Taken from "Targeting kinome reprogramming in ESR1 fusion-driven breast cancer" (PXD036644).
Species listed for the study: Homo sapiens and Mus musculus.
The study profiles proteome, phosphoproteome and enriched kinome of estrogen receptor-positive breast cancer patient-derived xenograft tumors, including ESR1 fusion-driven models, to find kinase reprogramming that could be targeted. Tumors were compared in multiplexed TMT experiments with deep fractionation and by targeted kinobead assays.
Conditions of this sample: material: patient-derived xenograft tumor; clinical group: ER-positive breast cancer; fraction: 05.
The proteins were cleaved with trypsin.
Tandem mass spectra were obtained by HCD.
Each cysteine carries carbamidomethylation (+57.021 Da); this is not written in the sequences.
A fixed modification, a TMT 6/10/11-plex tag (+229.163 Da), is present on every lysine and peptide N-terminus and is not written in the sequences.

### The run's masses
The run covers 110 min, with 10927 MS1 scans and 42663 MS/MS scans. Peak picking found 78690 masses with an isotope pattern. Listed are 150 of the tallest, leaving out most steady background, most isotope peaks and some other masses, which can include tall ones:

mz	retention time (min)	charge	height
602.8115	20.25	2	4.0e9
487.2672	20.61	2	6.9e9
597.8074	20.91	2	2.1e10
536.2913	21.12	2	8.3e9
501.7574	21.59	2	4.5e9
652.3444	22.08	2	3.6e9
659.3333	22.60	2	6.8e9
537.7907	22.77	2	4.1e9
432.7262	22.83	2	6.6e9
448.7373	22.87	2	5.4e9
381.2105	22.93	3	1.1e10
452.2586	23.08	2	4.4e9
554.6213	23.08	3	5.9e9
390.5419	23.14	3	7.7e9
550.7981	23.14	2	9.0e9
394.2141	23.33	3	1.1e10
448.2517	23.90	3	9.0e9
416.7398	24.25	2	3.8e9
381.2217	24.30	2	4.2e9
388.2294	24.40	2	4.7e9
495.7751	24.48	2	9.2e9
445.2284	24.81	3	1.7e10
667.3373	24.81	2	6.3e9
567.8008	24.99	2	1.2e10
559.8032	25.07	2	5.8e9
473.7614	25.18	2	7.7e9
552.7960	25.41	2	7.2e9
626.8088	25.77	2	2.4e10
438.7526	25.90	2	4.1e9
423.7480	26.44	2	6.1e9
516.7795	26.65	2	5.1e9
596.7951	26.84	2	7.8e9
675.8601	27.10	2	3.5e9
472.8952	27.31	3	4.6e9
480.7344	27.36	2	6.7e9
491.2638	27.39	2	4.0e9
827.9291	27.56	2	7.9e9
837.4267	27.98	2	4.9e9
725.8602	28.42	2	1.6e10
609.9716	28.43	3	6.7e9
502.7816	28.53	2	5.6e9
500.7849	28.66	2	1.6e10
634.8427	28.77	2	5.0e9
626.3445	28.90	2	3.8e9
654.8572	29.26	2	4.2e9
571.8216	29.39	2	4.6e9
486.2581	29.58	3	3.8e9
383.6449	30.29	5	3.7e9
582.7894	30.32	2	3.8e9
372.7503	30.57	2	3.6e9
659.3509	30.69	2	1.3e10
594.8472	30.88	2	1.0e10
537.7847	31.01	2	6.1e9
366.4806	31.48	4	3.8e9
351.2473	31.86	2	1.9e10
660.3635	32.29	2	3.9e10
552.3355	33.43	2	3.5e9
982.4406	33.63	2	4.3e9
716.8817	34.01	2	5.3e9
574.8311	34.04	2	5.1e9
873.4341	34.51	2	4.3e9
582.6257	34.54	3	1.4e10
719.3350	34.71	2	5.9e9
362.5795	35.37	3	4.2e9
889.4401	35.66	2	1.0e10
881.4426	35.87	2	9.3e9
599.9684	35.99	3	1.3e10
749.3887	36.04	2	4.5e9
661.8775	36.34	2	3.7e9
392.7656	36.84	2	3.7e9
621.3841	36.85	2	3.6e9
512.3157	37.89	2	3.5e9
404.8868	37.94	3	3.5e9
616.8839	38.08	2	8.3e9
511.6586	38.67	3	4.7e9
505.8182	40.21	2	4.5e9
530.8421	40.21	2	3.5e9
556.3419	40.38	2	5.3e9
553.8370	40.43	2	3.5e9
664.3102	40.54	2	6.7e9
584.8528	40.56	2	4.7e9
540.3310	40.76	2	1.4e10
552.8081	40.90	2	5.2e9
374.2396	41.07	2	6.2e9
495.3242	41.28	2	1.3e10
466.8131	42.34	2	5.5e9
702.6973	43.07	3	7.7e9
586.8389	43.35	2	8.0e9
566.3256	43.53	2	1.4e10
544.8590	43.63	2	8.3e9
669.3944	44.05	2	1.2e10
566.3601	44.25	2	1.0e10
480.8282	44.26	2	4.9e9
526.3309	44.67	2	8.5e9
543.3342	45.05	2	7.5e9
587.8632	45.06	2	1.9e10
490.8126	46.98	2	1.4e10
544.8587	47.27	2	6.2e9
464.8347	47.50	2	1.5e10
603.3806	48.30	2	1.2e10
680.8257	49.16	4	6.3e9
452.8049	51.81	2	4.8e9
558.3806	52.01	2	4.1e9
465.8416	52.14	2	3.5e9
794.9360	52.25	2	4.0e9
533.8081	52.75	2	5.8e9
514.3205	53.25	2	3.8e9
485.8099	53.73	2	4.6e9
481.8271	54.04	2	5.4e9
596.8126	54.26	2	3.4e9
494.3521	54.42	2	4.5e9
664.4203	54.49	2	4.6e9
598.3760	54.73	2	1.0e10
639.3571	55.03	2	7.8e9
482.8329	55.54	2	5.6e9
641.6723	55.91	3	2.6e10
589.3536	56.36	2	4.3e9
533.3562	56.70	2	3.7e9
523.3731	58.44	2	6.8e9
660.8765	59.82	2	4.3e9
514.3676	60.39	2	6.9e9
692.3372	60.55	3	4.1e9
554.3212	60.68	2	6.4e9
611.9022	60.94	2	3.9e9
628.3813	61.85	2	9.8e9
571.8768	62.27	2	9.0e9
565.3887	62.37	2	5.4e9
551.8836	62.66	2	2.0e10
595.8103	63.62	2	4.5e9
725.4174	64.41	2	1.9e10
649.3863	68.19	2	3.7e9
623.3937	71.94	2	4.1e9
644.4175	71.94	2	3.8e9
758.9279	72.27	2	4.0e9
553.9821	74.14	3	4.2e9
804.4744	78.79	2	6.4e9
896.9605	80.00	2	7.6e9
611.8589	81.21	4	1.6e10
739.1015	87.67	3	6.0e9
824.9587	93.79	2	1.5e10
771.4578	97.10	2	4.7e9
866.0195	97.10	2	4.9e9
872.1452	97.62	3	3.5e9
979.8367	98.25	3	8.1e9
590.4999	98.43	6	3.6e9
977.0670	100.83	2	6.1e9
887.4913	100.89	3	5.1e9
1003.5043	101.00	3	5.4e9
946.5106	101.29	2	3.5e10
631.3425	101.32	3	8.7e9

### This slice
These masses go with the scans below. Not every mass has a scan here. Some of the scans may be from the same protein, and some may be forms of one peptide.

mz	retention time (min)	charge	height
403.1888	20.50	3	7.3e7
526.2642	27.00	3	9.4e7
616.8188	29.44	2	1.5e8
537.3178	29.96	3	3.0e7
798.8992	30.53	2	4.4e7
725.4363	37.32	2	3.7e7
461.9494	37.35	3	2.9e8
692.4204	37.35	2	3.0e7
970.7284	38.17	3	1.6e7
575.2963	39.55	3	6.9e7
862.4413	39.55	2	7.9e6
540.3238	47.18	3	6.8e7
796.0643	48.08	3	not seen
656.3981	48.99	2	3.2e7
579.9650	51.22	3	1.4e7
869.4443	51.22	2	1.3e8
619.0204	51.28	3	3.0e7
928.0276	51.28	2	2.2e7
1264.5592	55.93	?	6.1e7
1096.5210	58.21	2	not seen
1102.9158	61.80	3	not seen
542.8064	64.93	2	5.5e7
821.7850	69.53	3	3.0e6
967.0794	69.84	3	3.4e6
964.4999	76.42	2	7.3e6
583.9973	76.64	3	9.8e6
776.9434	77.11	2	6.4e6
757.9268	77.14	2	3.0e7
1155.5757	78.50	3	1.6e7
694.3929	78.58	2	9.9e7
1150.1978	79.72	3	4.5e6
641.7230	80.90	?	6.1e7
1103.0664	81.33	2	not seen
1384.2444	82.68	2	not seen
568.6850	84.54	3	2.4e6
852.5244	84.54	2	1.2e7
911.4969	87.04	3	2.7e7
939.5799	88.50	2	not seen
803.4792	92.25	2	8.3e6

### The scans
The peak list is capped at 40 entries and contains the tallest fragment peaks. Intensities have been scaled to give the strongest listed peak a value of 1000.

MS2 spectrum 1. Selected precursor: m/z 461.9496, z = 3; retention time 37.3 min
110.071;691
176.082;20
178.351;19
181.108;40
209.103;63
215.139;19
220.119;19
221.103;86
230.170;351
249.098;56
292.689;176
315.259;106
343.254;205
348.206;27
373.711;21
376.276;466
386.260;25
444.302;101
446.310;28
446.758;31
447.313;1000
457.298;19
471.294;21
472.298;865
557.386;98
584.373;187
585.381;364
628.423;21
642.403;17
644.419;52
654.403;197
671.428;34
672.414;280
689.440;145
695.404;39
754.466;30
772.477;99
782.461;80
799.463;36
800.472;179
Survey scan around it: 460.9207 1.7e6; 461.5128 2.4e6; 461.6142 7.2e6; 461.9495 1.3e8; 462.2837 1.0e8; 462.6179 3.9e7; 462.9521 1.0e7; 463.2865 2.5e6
Peak labels: y1 +K 376.276, y2 +A 447.313, y3 +H 584.373, y3^2 292.689, y5 +SQ 799.463, b1 +I 343.254, b2 +E 472.298, b3 +I 585.381, b4 +S 672.414, b5 +Q 800.472, y4-17 695.404, y4-17^2 348.206, b4-18 654.403, b5-18 782.461, a1 315.259, a2 444.302, a3 557.386, a4 644.419, a5 772.477, int(HA-28) 181.108, int(HA) 209.103, imm(H) 110.071, intact tag 230.170
Assignment: IEISQHAK - confident, 99%
From: Large ribosomal subunit protein eL43 (RPL37A, P61513)

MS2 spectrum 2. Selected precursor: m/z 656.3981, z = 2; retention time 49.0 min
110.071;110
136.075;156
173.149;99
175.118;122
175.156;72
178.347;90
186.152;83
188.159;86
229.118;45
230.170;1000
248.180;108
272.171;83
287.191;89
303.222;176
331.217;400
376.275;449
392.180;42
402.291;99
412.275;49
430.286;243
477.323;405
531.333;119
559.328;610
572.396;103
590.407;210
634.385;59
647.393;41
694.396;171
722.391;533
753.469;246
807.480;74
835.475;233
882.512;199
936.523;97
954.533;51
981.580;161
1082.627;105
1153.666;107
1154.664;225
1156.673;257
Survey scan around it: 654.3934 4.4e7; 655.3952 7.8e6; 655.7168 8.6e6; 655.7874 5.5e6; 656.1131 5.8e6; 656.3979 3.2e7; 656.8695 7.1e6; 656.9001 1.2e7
Peak labels: y1 +K 376.275, y2 +T 477.323, y3 +I 590.407, y4 +Y 753.469, y5 +E 882.512, y6 +V 981.580, b1 +T 331.217, b2 +V 430.286, b3 +E 559.328, b4 +Y 722.391, b5 +I 835.475, b6 +T 936.523, y3-18 572.396, b2-18 412.275, a1 303.222, a2 402.291, a3 531.333, a4 694.396, a5 807.480, parent-18^2 647.393, int(VE) 229.118, int(VEY) 392.180, imm(Y) 136.075, intact tag 230.170
Assignment: TVEYITK - confident, 99%
From: MLX-interacting protein (MLXIP, Q9HAP2)

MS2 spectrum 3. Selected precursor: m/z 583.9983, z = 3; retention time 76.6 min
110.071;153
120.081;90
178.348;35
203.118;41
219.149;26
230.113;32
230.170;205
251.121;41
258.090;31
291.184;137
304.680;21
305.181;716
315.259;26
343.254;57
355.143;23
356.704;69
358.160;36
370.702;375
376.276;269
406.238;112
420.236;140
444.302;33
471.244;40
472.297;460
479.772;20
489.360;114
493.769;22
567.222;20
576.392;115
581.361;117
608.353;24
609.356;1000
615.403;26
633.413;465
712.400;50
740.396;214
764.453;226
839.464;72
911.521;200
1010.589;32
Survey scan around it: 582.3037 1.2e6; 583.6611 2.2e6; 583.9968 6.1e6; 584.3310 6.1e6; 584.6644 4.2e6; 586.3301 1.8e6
Peak labels: y1 +K 376.276, y2 +L 489.360, y3 +S 576.392, y4 +G 633.413, y5 +M 764.453, y6 +F 911.521, y7 +V 1010.589, b1 +L 343.254, b2 +E 472.297, b3 +H 609.356, b3^2 305.181, b4 +M 740.396, b4^2 370.702, b5 +V 839.464, b5^2 420.236, b6^2 +F 493.769, y4-18 615.403, a1 315.259, a2 444.302, a3 581.361, a4 712.400, imm(H) 110.071, imm(F) 120.081, intact tag 230.170
Assignment: LEHMVFMGSLK - confident, 99%
From: Nardilysin (NRDC, O43847)

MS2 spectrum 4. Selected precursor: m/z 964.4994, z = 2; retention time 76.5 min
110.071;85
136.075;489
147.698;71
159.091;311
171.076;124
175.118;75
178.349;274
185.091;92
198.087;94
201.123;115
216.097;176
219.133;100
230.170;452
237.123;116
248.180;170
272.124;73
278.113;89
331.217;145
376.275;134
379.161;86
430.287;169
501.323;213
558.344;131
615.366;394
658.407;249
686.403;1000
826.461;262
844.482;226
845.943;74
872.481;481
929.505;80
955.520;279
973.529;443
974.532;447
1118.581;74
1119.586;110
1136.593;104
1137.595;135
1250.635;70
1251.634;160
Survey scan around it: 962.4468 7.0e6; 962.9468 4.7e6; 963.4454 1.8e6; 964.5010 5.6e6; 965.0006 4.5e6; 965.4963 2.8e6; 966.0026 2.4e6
Peak labels: y2 +TV 219.133, b1 +T 331.217, b2 +V 430.287, b3 +A 501.323, b4 +G 558.344, b5 +G 615.366, b6 +A 686.403, b7 +W 872.481, b8 +T 973.529, b9 +Y 1136.593, b10 +N 1250.635, y2-18 201.123, b8-18 955.520, b9-18 1118.581, a6 658.407, a7 844.482, int(NT-18) 198.087, int(NT) 216.097, int(YN) 278.113, int(TYN) 379.161, imm(Y) 136.075, imm(W) 159.091, intact tag 230.170, b8+i 974.532, b9+i 1137.595
Assignment: TVAGGAWTYNTTSAVTV - confident, 99%
From: Large ribosomal subunit protein eL43 (RPL37A, P61513)

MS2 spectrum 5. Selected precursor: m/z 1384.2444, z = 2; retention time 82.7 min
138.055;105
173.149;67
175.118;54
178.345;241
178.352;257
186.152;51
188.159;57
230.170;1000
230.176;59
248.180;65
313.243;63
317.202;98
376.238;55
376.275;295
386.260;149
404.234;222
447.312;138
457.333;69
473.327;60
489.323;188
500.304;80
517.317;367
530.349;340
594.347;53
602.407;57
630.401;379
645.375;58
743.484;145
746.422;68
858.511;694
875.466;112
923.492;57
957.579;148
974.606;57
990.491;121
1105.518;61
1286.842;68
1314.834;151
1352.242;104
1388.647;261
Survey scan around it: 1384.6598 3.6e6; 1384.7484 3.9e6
Peak labels: y1 +K 376.275, y2 +A 447.312, y3 +M(ox) 594.347, b1 +S 317.202, b2 +S 404.234, b3 +I 517.317, b4 +L 630.401, b5 +L 743.484, b6 +D 858.511, b7 +V 957.579, b8 +K 1314.834, y3-64 530.349, y4-64 645.375, y5-64 746.422, y6-64 875.466, y7-64 990.491, y8-64 1105.518, y10-64 1388.647, a2 376.238, a3 489.323, a4 602.407, a8 1286.842, int(VK) 457.333, intact tag 230.170
Assignment: SSILLDVKPWDDETDM(ox)AK as its M+1 isotope - confident, 98%
From: Elongation factor 1-beta (EEF1B2, P24534)

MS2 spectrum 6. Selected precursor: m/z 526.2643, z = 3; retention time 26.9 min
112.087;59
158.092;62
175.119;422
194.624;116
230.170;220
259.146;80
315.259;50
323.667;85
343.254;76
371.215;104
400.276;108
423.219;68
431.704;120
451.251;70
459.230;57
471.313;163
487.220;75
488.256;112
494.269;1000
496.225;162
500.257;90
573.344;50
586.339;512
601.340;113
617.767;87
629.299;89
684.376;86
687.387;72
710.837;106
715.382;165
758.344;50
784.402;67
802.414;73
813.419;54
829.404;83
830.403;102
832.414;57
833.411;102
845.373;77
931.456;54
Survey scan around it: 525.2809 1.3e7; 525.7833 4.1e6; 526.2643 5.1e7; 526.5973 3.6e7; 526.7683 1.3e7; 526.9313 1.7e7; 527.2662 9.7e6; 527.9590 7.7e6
Peak labels: y1 +R 175.119, y3^2 +GR 194.624, y4^2 +E 259.146, y5^2 +E 323.667, y7^2 +SE 431.704, y8^2 +E 496.225, y11^2 +GAD 617.767, b1 +L 343.254, b2 +G 400.276, b3 +A 471.313, b4 +D 586.339, b5 +E 715.382, b6 +S 802.414, b7 +E 931.456, y1-17 158.092, y3-17 371.215, y4-17 500.257, y5-17 629.299, y6-17 758.344, y7-17 845.373, y8-18^2 487.220, b6-18 784.402, a1 315.259, a5 687.387, imm(R-17) 112.087, intact tag 230.170
Assignment: LGADESEEEGRR - confident, 99%
From: Nardilysin (NRDC, O43847)

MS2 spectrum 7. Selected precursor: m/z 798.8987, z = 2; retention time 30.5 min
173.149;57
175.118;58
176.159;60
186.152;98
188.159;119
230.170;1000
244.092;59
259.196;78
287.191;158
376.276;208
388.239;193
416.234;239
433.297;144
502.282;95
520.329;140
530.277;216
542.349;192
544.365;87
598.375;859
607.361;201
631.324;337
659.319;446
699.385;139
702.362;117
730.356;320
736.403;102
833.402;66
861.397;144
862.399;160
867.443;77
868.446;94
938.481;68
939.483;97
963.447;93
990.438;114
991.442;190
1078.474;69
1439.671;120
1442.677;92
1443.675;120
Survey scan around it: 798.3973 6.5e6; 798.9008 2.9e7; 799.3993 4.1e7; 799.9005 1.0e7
Peak labels: y1 +K 376.276, y2 +G 433.297, y3 +S 520.329, y4 +S 607.361, y5 +E 736.403, y6 +M 867.443, y7 +A 938.481, b1 +G 287.191, b2 +E 416.234, b3 +N 530.277, b4 +E 659.319, b5 +A 730.356, b6 +M 861.397, b7 +E 990.438, a1 259.196, a2 388.239, a3 502.282, a4 631.324, a5 702.362, a6 833.402, int(EN) 244.092, intact tag 230.170
Assignment: GENEAMESSGK - confident, 99%
From: CCR4-NOT transcription complex subunit 10 (CNOT10, Q9H9A5)

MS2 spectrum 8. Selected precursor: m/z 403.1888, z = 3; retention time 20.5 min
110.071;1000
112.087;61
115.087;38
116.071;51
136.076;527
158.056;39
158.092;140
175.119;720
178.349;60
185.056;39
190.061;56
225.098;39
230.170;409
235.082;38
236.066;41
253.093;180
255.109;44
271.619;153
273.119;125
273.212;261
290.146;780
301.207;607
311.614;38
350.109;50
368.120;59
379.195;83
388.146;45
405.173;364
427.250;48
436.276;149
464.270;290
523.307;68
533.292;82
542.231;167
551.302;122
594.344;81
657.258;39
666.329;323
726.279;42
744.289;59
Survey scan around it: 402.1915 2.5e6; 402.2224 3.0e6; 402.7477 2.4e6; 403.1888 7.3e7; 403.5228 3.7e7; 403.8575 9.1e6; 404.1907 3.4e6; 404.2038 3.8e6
Peak labels: y1 +R 175.119, y2 +D 290.146, y3 +D 405.173, y4 +H 542.231, y4^2 271.619, y5 +D 657.258, y6 +S 744.289, b1 +A 301.207, b2 +Y 464.270, b3 +S 551.302, b4 +D 666.329, y1-17 158.092, y2-17 273.119, y3-17 388.146, y6-18 726.279, b3-18 533.292, a1 273.212, a2 436.276, a3 523.307, int(DH-28) 225.098, int(DH) 253.093, int(DHD) 368.120, imm(H) 110.071, imm(R-17) 112.087, imm(Y) 136.076, intact tag 230.170
Assignment: AYSDHDDR - confident, 99%
From: Coiled-coil domain-containing protein 9 (CCDC9, Q9Y3X0)

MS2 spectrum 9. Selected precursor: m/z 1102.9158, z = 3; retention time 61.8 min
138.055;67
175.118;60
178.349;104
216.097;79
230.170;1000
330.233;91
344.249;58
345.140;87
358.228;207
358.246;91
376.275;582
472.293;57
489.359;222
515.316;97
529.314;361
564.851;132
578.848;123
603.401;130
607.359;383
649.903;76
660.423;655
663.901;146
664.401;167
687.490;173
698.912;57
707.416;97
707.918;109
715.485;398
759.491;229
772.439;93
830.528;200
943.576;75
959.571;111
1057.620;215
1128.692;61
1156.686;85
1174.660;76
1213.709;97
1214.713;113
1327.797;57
Peak labels: y1 +K 376.275, y2 +I 489.359, y3 +N 603.401, y4 +G 660.423, y5 +V 759.491, y6 +A 830.528, y7 +E 959.571, y9 +SQ 1174.660, b1 +Q 358.228, b2 +K 715.485, b2^2 358.246, b4 +PM 943.576, b4^2 472.293, b5 +N 1057.620, b5^2 529.314, b6 +V 1156.686, b6^2 578.848, b7 +G 1213.709, b7^2 607.359, b8^2 +L 663.901, b9^2 +S 707.416, a1 330.233, a2 687.490, a6 1128.692, int(SQ) 216.097, int(TQN(deam)) 345.140, intact tag 230.170, b8^2+i 664.401, b9^2+i 707.918, b7+i 1214.713
Assignment: QKPMNVGLSETQN(deam)GGMSQEAVGNIK as its M+1 isotope - fairly confident, 85%
From: ATP-dependent RNA helicase DDX18 (DDX18, Q9NVP1)

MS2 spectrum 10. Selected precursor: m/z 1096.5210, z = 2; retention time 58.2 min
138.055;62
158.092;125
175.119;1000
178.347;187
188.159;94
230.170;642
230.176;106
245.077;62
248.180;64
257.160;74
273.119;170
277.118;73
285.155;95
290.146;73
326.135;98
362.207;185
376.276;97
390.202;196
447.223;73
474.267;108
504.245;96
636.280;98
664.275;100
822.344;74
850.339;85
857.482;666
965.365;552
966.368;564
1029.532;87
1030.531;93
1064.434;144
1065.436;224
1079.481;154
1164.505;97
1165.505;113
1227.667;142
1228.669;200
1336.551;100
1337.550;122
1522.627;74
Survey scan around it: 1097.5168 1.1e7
Peak labels: y1 +R 175.119, y2 +D 290.146, y4 +AL 474.267, y9 857.482, y11 +GD 1029.532, y13 +VV 1227.667, b1 +C 390.202, b2 +G 447.223, b3 +G 504.245, b4 +C 664.275, b6 +GE 850.339, b7 +D 965.365, b8 +V 1064.434, y1-17 158.092, y2-17 273.119, a1 362.207, a4 636.280, a6 822.344, int(ED) 245.077, int(GAGV) 285.155, intact tag 230.170, b7+i 966.368, y11+i 1030.531, y13+i 1228.669
Assignment: CGGCGEDVVGDGAGVVALDR - fairly confident, 90%
From: Thyroid receptor-interacting protein 6 (TRIP6, Q15654)

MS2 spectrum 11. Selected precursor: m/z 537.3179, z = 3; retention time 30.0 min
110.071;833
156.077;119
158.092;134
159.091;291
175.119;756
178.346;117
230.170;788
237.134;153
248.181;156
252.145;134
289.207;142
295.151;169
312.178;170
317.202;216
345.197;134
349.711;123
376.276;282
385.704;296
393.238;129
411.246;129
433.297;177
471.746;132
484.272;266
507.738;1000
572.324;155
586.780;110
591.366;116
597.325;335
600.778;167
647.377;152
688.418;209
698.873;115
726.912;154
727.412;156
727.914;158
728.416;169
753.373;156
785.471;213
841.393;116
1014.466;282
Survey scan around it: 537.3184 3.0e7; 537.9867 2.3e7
Peak labels: y1 +K 376.276, y4 +GAS 591.366, y5 +P 688.418, y6 +P 785.471, y6^2 393.238, y11^2 647.377, b1 +S 317.202, b4 +PGT 572.324, a1 289.207, intact tag 230.170
Assignment: SPGTPRPPGASK - confident, 99%
From: Coiled-coil domain-containing protein 9 (CCDC9, Q9Y3X0)

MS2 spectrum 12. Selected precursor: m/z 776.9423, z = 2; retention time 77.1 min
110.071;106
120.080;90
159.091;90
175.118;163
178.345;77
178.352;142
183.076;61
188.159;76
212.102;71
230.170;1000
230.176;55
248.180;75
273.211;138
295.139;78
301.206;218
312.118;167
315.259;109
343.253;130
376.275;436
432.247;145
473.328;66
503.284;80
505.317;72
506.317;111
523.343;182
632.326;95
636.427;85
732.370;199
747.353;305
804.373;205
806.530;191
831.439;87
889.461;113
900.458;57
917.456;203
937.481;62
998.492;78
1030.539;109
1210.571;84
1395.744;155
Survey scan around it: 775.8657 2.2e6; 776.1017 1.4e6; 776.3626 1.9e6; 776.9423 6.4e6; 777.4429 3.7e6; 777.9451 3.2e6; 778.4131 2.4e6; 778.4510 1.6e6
Peak labels: y1 +K 376.275, y2 +F 523.343, y3 +L 636.427, y5 +GL 806.530, b1 +A 301.206, b2 +M 432.247, b3 +A 503.284, b4 +E 632.326, b5 +D 747.353, b6 +G 804.373, b7 +L 917.456, b8 +L 1030.539, y2-17 506.317, a1 273.211, a7 889.461, imm(F) 120.080, intact tag 230.170
Assignment: AMAEDGLLFK - confident, 99%
From: High affinity cationic amino acid transporter 1 (SLC7A1, P30825) (or a close relative)

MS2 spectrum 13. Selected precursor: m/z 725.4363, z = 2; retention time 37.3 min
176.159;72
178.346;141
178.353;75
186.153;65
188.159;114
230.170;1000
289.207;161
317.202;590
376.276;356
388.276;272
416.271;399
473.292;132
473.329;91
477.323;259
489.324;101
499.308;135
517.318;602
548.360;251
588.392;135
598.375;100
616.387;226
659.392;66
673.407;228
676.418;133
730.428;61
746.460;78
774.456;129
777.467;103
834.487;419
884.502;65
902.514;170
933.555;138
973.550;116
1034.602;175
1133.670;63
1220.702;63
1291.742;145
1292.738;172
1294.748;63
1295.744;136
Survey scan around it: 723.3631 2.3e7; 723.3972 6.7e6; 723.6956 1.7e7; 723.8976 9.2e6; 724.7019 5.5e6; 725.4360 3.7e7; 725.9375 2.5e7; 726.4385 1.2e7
Peak labels: y1 +K 376.276, y2 +T 477.323, y3 +A 548.360, y4 +Q 676.418, y5 +T 777.467, y6 +G 834.487, y7 +V 933.555, y8 +T 1034.602, y9 +V 1133.670, b1 +S 317.202, b2 +V 416.271, b3 +T 517.318, b4 +V 616.387, b5 +G 673.407, b6 +T 774.456, b7 +Q 902.514, b8 +A 973.550, y4-17 659.392, b3-18 499.308, b4-18 598.375, b7-18 884.502, a1 289.207, a2 388.276, a3 489.324, a4 588.392, a6 746.460, intact tag 230.170
Assignment: SVTVGTQATK - confident, 99%
From: Nardilysin (NRDC, O43847)

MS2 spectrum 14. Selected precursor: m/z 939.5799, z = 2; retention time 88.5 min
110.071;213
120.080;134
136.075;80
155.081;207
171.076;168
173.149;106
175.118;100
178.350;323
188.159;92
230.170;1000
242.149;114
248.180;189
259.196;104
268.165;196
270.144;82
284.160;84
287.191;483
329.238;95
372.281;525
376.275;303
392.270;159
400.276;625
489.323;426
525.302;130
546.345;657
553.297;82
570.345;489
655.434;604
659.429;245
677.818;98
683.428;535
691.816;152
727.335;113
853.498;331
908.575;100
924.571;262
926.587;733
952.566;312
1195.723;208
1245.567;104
Peak labels: y1 +K 376.275, y2 +P(ox) 489.323, y3 +G 546.345, y4 +L 659.429, y7 +PGL 926.587, y10 +P(ox)GV 1195.723, b1 +G 287.191, b2 +L 400.276, b4 +P(ox)G 570.345, b5 +L 683.428, b7 +P(ox)G 853.498, b8 +V 952.566, a1 259.196, a2 372.281, a5 655.434, a8 924.571, int(PG) 155.081, int(P(ox)G) 171.076, int(PGL) 268.165, int(P(ox)GV) 270.144, int(LP(ox)G) 284.160, int(P(ox)GLP(ox)GV) 553.297, intact tag 230.170
Assignment: GLP(ox)GLP(ox)GVPGLLGP(ox)K - leaning, 75%
From: Collagen alpha-1(VIII) chain (Col8a1, Q00780, Mus musculus), if the peptide is right

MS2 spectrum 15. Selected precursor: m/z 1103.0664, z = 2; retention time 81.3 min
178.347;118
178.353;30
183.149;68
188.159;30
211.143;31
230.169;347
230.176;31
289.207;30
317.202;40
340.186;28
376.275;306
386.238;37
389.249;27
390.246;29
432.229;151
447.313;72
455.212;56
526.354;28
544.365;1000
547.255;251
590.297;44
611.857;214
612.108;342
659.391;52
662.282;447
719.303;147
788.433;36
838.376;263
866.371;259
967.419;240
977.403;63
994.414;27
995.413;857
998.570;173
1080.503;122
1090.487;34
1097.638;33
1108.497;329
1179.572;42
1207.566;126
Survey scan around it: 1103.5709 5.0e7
Peak labels: y1 +K 376.275, y2 +A 447.313, y3 +P 544.365, y4 +D 659.391, y5 +E 788.433, y7 +PI 998.570, y8 +V 1097.638, b1 +S 317.202, b2 +D 432.229, b3 +D 547.255, b4 +D 662.282, b5 +G 719.303, b6 +F 866.371, b7 +E 995.413, b8 +I 1108.497, b9 +V 1207.566, y3-18 526.354, b7-18 977.403, b8-18 1090.487, a1 289.207, a6 838.376, a7 967.419, a8 1080.503, a9 1179.572, int(PI-28) 183.149, int(PI) 211.143, int(PIE) 340.186, int(PIED) 455.212, intact tag 230.169
Assignment: SDDDGFEIVPIEDPAK - confident, 99%
From: pre-rRNA 2'-O-ribose RNA methyltransferase FTSJ3 (FTSJ3, Q8IY81)

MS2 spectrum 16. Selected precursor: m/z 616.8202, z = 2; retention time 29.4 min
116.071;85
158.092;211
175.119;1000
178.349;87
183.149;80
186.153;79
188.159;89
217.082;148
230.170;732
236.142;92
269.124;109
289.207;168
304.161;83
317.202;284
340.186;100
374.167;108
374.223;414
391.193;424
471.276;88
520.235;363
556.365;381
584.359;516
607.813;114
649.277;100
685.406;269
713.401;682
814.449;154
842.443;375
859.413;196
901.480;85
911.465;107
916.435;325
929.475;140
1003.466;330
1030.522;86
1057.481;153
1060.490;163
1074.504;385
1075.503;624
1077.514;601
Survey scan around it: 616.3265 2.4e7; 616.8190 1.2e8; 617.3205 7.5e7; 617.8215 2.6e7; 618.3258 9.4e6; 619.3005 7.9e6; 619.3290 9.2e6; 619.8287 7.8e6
Peak labels: y1 +R 175.119, y2 +E 304.161, y3 +S 391.193, y4 +E 520.235, y5 +E 649.277, y7 +PL 859.413, y8 +G 916.435, b1 +S 317.202, b2 +G 374.223, b3 +P 471.276, b4 +L 584.359, b5 +E 713.401, b6 +E 842.443, b7 +S 929.475, y1-17 158.092, y3-17 374.167, b7-18 911.465, a1 289.207, a4 556.365, a5 685.406, a6 814.449, a7 901.480, parent-18^2 607.813, int(ES) 217.082, int(PLE) 340.186, intact tag 230.170
Assignment: SGPLEESER - confident, 99%
From: Coiled-coil domain-containing protein 9 (CCDC9, Q9Y3X0)

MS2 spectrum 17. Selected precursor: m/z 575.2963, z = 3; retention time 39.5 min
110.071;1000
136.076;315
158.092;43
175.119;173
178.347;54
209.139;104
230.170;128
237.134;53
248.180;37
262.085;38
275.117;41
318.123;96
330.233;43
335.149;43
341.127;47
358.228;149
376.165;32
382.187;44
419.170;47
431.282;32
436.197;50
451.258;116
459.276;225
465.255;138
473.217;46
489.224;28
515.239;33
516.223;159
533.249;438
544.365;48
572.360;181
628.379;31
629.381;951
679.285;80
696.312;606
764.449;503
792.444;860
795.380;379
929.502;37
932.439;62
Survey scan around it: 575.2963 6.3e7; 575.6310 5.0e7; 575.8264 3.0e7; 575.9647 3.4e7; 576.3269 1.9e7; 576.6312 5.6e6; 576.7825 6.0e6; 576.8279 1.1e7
Peak labels: y1 +R 175.119, y2 +C 335.149, y3 +T 436.197, y4 +P 533.249, y5 +Y 696.312, y6 +V 795.380, y7 +H 932.439, b1 +Q 358.228, b2 +T 459.276, b3 +L 572.360, b4 +G 629.381, b5 +Y 792.444, b6 +H 929.502, b6^2 465.255, y1-17 158.092, y2-17 318.123, y3-17 419.170, y4-18 515.239, y4-17 516.223, y5-17 679.285, a1 330.233, a2 431.282, a3 544.365, a5 764.449, int(HV-28) 209.139, int(HV) 237.134, int(TC) 262.085, imm(H) 110.071, imm(Y) 136.076, intact tag 230.170
Assignment: QTLGYHVYPTCR - confident, 99%
From: Nardilysin (NRDC, O43847)

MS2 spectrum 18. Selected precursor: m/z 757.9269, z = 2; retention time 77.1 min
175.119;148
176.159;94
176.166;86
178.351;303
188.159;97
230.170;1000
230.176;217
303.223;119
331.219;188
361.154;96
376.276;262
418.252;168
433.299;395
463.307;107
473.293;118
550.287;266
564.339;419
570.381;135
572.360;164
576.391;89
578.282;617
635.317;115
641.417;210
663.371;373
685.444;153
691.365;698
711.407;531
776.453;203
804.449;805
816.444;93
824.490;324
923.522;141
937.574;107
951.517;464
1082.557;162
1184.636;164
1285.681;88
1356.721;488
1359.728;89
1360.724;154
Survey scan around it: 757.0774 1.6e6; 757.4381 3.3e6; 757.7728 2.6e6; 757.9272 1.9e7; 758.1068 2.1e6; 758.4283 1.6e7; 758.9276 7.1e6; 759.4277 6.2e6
Peak labels: y1 +K 376.276, y2 +G 433.299, y3 +M 564.339, y4 +F 711.407, y5 +L 824.490, y6 +L 937.574, y8 +SC 1184.636, b1 +T 331.219, b2 +S 418.252, b3 +C 578.282, b4 +L 691.365, b5 +L 804.449, b6 +F 951.517, b7 +M 1082.557, a1 303.223, a3 550.287, a4 663.371, a5 776.453, a6 923.522, int(SCL) 361.154, intact tag 230.170
Assignment: TSCLLFMGK - confident, 99%
From: Heparin cofactor 2 (Serpind1, P49182, Mus musculus)

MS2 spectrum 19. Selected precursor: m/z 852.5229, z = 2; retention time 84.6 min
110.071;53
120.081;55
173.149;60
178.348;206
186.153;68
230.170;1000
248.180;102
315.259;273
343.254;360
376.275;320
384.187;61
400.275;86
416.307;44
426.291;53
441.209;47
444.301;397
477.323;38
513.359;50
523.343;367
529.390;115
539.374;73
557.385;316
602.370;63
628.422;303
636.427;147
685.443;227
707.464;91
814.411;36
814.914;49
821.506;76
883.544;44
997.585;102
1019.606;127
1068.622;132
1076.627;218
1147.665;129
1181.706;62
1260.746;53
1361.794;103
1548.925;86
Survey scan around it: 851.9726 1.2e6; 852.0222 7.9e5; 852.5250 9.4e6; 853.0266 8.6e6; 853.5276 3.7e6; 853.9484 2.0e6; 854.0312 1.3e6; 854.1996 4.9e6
Peak labels: y1 +K 376.275, y2 +F 523.343, y3 +I 636.427, y4 +A 707.464, y5 +N 821.506, y7 +PT 1019.606, y8 +G 1076.627, y9 +A 1147.665, y10 +L 1260.746, y11 +T 1361.794, b1 +I 343.254, b2 +T 444.301, b3 +L 557.385, b4 +A 628.422, b5 +G 685.443, b7 +PT 883.544, b8 +N 997.585, b9 +A 1068.622, b10 +I 1181.706, b2-18 426.291, b3-18 539.374, a1 315.259, a2 416.307, a3 529.390, int(PTNA) 384.187, imm(F) 120.081, intact tag 230.170
Assignment: ITLAGPTNAIFK - confident, 99%
From: Poly(rC)-binding protein 2 (PCBP2, Q15366)

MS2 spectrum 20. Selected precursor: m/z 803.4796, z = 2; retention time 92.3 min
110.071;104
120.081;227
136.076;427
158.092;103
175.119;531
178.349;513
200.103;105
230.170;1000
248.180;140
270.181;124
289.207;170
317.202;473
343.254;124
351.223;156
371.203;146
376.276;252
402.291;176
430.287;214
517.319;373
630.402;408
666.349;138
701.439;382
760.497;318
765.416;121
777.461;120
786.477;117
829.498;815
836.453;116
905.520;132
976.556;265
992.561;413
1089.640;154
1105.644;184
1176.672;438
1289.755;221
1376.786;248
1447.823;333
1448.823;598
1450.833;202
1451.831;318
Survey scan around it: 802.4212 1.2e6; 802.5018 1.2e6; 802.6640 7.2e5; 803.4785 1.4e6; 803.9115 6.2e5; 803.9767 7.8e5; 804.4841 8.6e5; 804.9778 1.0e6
Peak labels: y1 +R 175.119, y6 777.461, y7 +Q 905.520, y8 +A 976.556, y9 +L 1089.640, y10 +S 1176.672, y11 +I 1289.755, b1 +S 317.202, b2 +I 430.287, b3 +S 517.319, b4 +L 630.402, b5 +A 701.439, b6 +Q 829.498, b7 +Y 992.561, b8 +L 1105.644, y1-17 158.092, y3-17 371.203, a1 289.207, a2 402.291, int(AQ) 200.103, imm(Y) 136.076, intact tag 230.170
Assignment: SISLAQYLINVR - confident, 99%
From: Poly(rC)-binding protein 2 (PCBP2, Q15366)

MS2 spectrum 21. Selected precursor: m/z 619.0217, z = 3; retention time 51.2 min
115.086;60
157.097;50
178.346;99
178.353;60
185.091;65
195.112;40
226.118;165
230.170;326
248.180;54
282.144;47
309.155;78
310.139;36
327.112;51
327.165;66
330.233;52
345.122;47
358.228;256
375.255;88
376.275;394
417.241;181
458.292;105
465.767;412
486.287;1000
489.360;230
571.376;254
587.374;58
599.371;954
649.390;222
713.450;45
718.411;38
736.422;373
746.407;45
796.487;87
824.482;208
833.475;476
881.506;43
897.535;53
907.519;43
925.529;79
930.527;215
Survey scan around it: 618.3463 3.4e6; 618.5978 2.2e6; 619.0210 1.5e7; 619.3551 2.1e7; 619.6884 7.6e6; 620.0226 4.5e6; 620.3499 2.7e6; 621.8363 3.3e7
Peak labels: y1 +K 376.275, y2 +L 489.360, y3 +C 649.390, y4 +S 736.422, y5 +P 833.475, y5^2 417.241, y6 +P 930.527, y6^2 465.767, b1 +Q 358.228, b2 +Q 486.287, b3 +L 599.371, b5 +PQ 824.482, b6 +T 925.529, y4-18 718.411, b6-18 907.519, a1 330.233, a2 458.292, a3 571.376, a5 796.487, a6 897.535, int(PS-28) 157.097, int(PS) 185.091, int(PP) 195.112, int(PQ) 226.118, int(PPS) 282.144, int(PQT-18) 309.155, int(PSC-18) 327.112, int(PQT) 327.165, int(PSC) 345.122, intact tag 230.170
Assignment: QQLPQTPPSCLK - confident, 99%
From: pre-rRNA 2'-O-ribose RNA methyltransferase FTSJ3 (FTSJ3, Q8IY81)

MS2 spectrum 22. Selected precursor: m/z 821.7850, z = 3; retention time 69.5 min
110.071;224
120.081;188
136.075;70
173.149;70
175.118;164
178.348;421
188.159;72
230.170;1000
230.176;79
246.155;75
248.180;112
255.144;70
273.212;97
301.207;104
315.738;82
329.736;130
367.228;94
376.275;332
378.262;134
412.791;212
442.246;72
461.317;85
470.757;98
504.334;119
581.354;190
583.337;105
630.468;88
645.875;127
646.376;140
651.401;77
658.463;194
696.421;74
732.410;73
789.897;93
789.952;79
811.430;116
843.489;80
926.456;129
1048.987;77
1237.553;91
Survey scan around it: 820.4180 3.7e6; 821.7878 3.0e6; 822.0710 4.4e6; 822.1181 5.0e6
Peak labels: no ion series assigned
Assignment: unknown

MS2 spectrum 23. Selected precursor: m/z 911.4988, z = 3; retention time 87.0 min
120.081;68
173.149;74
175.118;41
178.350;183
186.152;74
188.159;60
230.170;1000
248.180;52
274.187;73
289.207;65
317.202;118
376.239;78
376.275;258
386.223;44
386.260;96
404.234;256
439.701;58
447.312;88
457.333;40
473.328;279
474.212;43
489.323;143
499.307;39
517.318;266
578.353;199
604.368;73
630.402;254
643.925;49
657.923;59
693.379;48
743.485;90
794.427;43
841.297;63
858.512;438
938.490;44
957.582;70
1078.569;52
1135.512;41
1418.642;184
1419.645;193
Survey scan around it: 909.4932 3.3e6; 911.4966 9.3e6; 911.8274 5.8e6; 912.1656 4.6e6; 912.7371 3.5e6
Peak labels: y1 +K 376.275, y2 +A 447.312, y3 +M 578.353, y4 +D 693.379, y5 +T 794.427, y8 +DD(-h2o)E 1135.512, y10 +PW 1418.642, b1 +S 317.202, b2 +S 404.234, b3 +I 517.318, b4 +L 630.402, b5 +L 743.485, b6 +D 858.512, b7 +V 957.582, b8^2 +K 657.923, b2-18 386.223, b3-18 499.307, a1 289.207, a2 376.239, a3 489.323, int(VK) 457.333, intact tag 230.170, y10+i 1419.645
Assignment: SSILLDVKPWDD(-h2o)ETDMAK - tentative, 45%; else SSILLDVKPWD(-h2o)DETDMAK - tentative, 45%
From: Elongation factor 1-beta (EEF1B2, P24534)

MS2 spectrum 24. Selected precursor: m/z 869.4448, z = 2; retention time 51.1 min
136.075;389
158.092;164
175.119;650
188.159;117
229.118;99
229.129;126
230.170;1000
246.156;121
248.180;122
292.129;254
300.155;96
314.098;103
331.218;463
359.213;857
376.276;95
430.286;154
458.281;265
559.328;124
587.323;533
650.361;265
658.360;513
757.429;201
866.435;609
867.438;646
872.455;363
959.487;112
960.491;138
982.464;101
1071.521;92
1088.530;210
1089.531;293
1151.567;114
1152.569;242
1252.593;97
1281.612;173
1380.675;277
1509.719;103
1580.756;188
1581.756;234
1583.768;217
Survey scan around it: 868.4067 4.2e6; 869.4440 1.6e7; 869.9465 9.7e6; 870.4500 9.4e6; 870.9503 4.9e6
Peak labels: y1 +R 175.119, y2 +A 246.156, y5 +YQL 650.361, y7 +SE 866.435, y10 +AVD 1151.567, b1 +E 359.213, b2 +V 458.281, b3 +E 587.323, b4 +A 658.360, b5 +V 757.429, b6 +D 872.455, b7 +S 959.487, b8 +E 1088.530, y1-17 158.092, y2-17 229.129, a1 331.218, a2 430.286, a3 559.328, int(VE) 229.118, int(YQ) 292.129, int(VEA) 300.155, imm(Y) 136.075, intact tag 230.170, y7+i 867.438
Assignment: EVEAVDSEYQLAR - confident, 99%
From: Nardilysin (NRDC, O43847)

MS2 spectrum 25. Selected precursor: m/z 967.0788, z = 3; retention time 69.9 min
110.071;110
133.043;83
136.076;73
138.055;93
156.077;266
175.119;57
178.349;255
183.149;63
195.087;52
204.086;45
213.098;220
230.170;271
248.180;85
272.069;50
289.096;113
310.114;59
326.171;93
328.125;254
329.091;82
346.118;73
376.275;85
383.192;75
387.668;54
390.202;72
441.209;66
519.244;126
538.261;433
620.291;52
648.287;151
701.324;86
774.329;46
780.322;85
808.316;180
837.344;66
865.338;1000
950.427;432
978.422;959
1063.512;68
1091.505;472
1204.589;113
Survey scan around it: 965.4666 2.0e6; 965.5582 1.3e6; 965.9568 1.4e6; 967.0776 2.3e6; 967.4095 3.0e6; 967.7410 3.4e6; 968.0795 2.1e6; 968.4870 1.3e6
Peak labels: y1 +H 156.077, y2 +G 213.098, y3 +D 328.125, y4 +L 441.209, y5 +P 538.261, y6 +Y 701.324, b1 +C 390.202, b2 +E 519.244, b3 +E 648.287, b4 +C 808.316, b5 +G 865.338, b6 +L 978.422, b7 +L 1091.505, b8 +L 1204.589, y2-18 195.087, y3-18 310.114, a3 620.291, a4 780.322, a5 837.344, a6 950.427, a7 1063.512, int(CQ) 289.096, int(PLD) 326.171, int(CQG) 346.118, int(PLDG) 383.192, imm(H) 110.071, imm(C(cam)) 133.043, imm(Y) 136.076, intact tag 230.170
Assignment: CEECGLLLSSEGECQGCYPLDGH - confident, 99%
From: Thyroid receptor-interacting protein 6 (TRIP6, Q15654)

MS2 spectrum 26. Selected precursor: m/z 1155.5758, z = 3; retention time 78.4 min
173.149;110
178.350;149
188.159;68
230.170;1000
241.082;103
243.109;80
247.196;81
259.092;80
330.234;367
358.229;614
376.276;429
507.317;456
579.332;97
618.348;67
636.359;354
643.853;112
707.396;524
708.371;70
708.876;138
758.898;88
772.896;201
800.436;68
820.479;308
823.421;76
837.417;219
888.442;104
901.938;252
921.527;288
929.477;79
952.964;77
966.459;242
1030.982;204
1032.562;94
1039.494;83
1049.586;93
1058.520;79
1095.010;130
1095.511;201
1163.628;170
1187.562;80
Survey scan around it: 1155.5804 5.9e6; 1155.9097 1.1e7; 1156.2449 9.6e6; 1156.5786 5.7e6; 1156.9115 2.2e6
Peak labels: y1 +K 376.276, y2 +M 507.317, y3 +E 636.359, y4 +A 707.396, y5 +L 820.479, y6 +T 921.527, y7 +Q 1049.586, y8 +N 1163.628, b1 +Q 358.229, b6^2 579.332, b7^2 +E 643.853, b8^2 +E 708.371, b9^2 +E 772.896, b10^2 +E 837.417, b11^2 +E 901.938, b12^2 +E 966.459, b13^2 +E 1030.982, b14^2 +Q 1095.010, y3-18 618.348, y7-17 1032.562, y11-17^2 758.898, y12-17^2 823.421, a1 330.234, int(EE-18) 241.082, int(NQ) 243.109, int(EE) 259.092, int(PSKEE) 800.436, int(PSKEEE) 929.477, intact tag 230.170, b14^2+i 1095.511
Assignment: QPSKEEEEEEEEEQLNQTLAEMK - confident, 99%
From: pre-rRNA 2'-O-ribose RNA methyltransferase FTSJ3 (FTSJ3, Q8IY81)

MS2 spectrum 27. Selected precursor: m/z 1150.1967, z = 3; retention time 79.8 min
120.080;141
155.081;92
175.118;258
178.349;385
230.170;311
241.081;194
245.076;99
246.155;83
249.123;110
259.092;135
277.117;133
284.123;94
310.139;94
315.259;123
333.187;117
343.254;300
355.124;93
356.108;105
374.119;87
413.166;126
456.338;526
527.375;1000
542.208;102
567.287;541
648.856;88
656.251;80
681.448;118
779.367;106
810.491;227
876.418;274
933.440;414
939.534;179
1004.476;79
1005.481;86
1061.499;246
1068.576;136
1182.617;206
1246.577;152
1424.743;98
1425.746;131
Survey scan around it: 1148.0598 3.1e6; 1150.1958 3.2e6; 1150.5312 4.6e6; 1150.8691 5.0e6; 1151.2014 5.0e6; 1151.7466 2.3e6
Peak labels: y1 +R 175.118, y2 +A 246.155, y3 +S 333.187, y5 +SF 567.287, y7 +PD 779.367, y8 +P 876.418, y9 +G 933.440, y10 +A 1004.476, y11 +G 1061.499, y14 +GGA 1246.577, b1 +I 343.254, b2 +L 456.338, b3 +A 527.375, b5 +PG 681.448, b6 +E 810.491, b7 +E 939.534, b8 +E 1068.576, b9 +N 1182.617, b11 +LE 1424.743, a1 315.259, int(PG) 155.081, int(EE-18) 241.081, int(ED) 245.076, int(EF-28) 249.123, int(EE) 259.092, int(EF) 277.117, int(PGE) 284.123, int(PPD) 310.139, int(EED-18) 356.108, int(EED) 374.119, int(PGEE) 413.166, int(PGEEE) 542.208, int(PGEEEN) 656.251, imm(F) 120.080, intact tag 230.170, y10+i 1005.481, b11+i 1425.746
Assignment: ILAPGEEENLEFEEDEEGGAGAGPPDSFSAR - confident, 99%
From: Axin interactor, dorsalization-associated protein (Aida, Q8C4Q6, Mus musculus)

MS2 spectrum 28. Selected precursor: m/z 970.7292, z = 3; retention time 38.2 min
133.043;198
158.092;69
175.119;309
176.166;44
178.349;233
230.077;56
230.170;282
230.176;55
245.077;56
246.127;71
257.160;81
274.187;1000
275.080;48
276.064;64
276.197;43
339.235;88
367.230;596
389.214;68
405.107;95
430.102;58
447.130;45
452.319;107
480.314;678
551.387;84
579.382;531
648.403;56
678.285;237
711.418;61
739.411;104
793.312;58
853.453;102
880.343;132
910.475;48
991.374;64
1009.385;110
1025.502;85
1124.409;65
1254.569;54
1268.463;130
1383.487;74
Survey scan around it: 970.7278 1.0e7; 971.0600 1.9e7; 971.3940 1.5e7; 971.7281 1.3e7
Peak labels: y1 +R 175.119, y2 +V 274.187, y3 +D 389.214, y5 +CE 678.285, y6 +D 793.312, y7 +S 880.343, y8 +E 1009.385, y9 +D 1124.409, y11 +GS 1268.463, y12 +D 1383.487, b1 +H 367.230, b2 +L 480.314, b3 +V 579.382, b4 +C 739.411, b5 +N 853.453, b6 +G 910.475, b7 +D 1025.502, b9 +ND 1254.569, y1-17 158.092, y2-17 257.160, y8-18 991.374, a1 339.235, a2 452.319, a3 551.387, a4 711.418, int(DN) 230.077, int(DE) 245.077, int(CN) 275.080, int(DC) 276.064, int(DCE) 405.107, int(CNGD) 447.130, imm(C(cam)) 133.043, intact tag 230.170
Assignment: HLVCNGDNDCLDGSDESDCEDVR - confident, 99%
From: Complement component C8 alpha chain (C8a, Q8K182, Mus musculus)

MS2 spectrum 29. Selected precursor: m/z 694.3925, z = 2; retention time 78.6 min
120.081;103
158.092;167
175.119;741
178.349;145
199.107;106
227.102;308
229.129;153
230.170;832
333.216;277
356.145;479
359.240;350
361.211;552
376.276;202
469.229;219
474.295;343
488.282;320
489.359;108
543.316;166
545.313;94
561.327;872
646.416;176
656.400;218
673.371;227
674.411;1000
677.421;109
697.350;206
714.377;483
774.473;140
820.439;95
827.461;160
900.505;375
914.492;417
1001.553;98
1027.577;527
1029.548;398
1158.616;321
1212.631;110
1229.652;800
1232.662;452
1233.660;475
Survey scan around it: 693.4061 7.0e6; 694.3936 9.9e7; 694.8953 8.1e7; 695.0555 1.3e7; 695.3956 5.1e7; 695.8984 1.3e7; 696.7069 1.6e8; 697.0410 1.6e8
Peak labels: y1 +R 175.119, y3 +LA 359.240, y4 +E 488.282, y6 +PE 714.377, y7 +L 827.461, y8 +S 914.492, y9 +L 1027.577, b1 +M 361.211, b2 +L 474.295, b3 +S 561.327, b4 +L 674.411, b6 +PE 900.505, b7 +E 1029.548, y1-17 158.092, y2-17 229.129, y6-17 697.350, b3-18 543.316, b4-18 656.400, a1 333.216, a4 646.416, a7 1001.553, int(PE-28) 199.107, int(PE) 227.102, int(PEE) 356.145, int(LPEE) 469.229, intact tag 230.170
Assignment: MLSLPEELAR - confident, 99%
From: [Pyruvate dehydrogenase [acetyl-transferring]]-phosphatase 1, mitochondrial (PDP1, Q9P0J1)

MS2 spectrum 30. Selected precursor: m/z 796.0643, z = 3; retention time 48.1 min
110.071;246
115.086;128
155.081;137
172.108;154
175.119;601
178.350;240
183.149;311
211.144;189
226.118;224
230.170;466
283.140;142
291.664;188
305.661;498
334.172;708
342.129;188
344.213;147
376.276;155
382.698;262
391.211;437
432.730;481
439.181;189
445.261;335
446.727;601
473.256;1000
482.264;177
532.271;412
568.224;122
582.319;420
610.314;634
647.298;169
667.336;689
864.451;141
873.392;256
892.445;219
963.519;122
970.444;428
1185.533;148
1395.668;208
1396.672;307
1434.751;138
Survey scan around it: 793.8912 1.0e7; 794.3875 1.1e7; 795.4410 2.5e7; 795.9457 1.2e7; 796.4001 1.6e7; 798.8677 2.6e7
Peak labels: y1 +R 175.119, y4 +ELD 532.271, y5 +D 647.298, y7 +PE 873.392, y8 +P 970.444, y10 +SQ 1185.533, y12 +PL 1395.668, b2 +GG 344.213, b3 +E 473.256, b4 +H 610.314, b4^2 305.661, b5 +G 667.336, b5^2 334.172, b6^2 +P 382.698, b7 +Q 892.445, b7^2 446.727, a3 445.261, a4 582.319, a7 864.451, int(GP) 155.081, int(PL-28) 183.149, int(PL) 211.144, int(PQ) 226.118, int(GPQ) 283.140, int(PED) 342.129, int(PPED) 439.181, int(PPEDE) 568.224, imm(H) 110.071, intact tag 230.170, y12+i 1396.672
Assignment: GGEHGPQVPLSQPPEDELDR - confident, 99%
From: Thyroid receptor-interacting protein 6 (TRIP6, Q15654)

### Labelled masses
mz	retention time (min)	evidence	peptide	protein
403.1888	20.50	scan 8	AYSDHDDR	CCDC9
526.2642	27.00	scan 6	LGADESEEEGRR	NRDC
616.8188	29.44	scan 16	SGPLEESER	CCDC9
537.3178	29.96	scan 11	SPGTPRPPGASK	CCDC9
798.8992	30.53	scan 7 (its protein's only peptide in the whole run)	GENEAMESSGK	CNOT10 (rests on one peptide)
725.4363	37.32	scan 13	SVTVGTQATK	NRDC
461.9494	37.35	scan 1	IEISQHAK	RPL37A
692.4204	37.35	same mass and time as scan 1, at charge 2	IEISQHAK	RPL37A
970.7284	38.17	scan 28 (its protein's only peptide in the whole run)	HLVCNGDNDCLDGSDESDCEDVR	C8a (rests on one peptide)
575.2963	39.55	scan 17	QTLGYHVYPTCR	NRDC
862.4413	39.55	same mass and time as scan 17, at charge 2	QTLGYHVYPTCR	NRDC
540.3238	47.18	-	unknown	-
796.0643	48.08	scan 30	GGEHGPQVPLSQPPEDELDR	TRIP6
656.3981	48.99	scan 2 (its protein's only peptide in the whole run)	TVEYITK	MLXIP (rests on one peptide)
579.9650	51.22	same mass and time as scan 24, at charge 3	EVEAVDSEYQLAR	NRDC
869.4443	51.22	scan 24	EVEAVDSEYQLAR	NRDC
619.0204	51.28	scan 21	QQLPQTPPSCLK	FTSJ3
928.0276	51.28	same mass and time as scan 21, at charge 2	QQLPQTPPSCLK	FTSJ3
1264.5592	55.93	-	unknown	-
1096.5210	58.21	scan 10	CGGCGEDVVGDGAGVVALDR	TRIP6
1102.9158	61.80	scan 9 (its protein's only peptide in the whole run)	QKPMNVGLSETQN(deam)GGMSQEAVGNIK as its M+1 isotope	DDX18 (rests on one peptide)
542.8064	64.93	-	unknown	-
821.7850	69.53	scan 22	unknown	-
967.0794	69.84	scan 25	CEECGLLLSSEGECQGCYPLDGH	TRIP6
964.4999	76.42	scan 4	TVAGGAWTYNTTSAVTV	RPL37A
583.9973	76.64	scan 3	LEHMVFMGSLK	NRDC
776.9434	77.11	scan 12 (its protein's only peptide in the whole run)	AMAEDGLLFK	SLC7A1 (or a close relative) (rests on one peptide)
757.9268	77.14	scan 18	TSCLLFMGK	Serpind1
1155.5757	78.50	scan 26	QPSKEEEEEEEEEQLNQTLAEMK	FTSJ3
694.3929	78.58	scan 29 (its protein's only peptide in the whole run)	MLSLPEELAR	PDP1 (rests on one peptide)
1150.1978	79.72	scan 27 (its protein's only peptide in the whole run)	ILAPGEEENLEFEEDEEGGAGAGPPDSFSAR	Aida (rests on one peptide)
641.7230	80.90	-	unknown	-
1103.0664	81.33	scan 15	SDDDGFEIVPIEDPAK	FTSJ3
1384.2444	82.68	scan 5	SSILLDVKPWDDETDM(ox)AK as its M+1 isotope	EEF1B2
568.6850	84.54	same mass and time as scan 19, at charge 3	ITLAGPTNAIFK	PCBP2
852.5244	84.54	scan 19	ITLAGPTNAIFK	PCBP2
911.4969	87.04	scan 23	SSILLDVKPWDD(-h2o)ETDMAK (site uncertain)	EEF1B2
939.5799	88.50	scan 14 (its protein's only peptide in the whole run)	GLP(ox)GLP(ox)GVPGLLGP(ox)K (uncertain)	Col8a1, if the peptide is right (rests on one peptide)
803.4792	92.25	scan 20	SISLAQYLINVR	PCBP2

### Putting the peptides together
- Scans 1 and 4: 2 peptides of Large ribosomal subunit protein eL43 (RPL37A, P61513). These scans cover residues 29-36 and 63-79 of its 92 residues.
- Scans 3, 6, 13, 17 and 24: 5 peptides of Nardilysin (NRDC, O43847). These scans cover residues 81-92, 235-245, 307-319, 956-967 and 976-985 of its 1151 residues.
- Scans 8, 11 and 16: 3 peptides of Coiled-coil domain-containing protein 9 (CCDC9, Q9Y3X0). These scans cover residues 80-91, 202-210 and 360-367 of its 531 residues.
- Scans 10, 25 and 30: 3 peptides of Thyroid receptor-interacting protein 6 (TRIP6, Q15654). These scans cover residues 239-258, 279-298 and 432-454 of its 476 residues.
- Scans 15, 21 and 26: 3 peptides of pre-rRNA 2'-O-ribose RNA methyltransferase FTSJ3 (FTSJ3, Q8IY81). These scans cover residues 354-376, 568-579 and 644-659 of its 847 residues.
- Scans 19 and 20: 2 peptides of Poly(rC)-binding protein 2 (PCBP2, Q15366). These scans cover residues 59-70 and 343-354 of its 365 residues.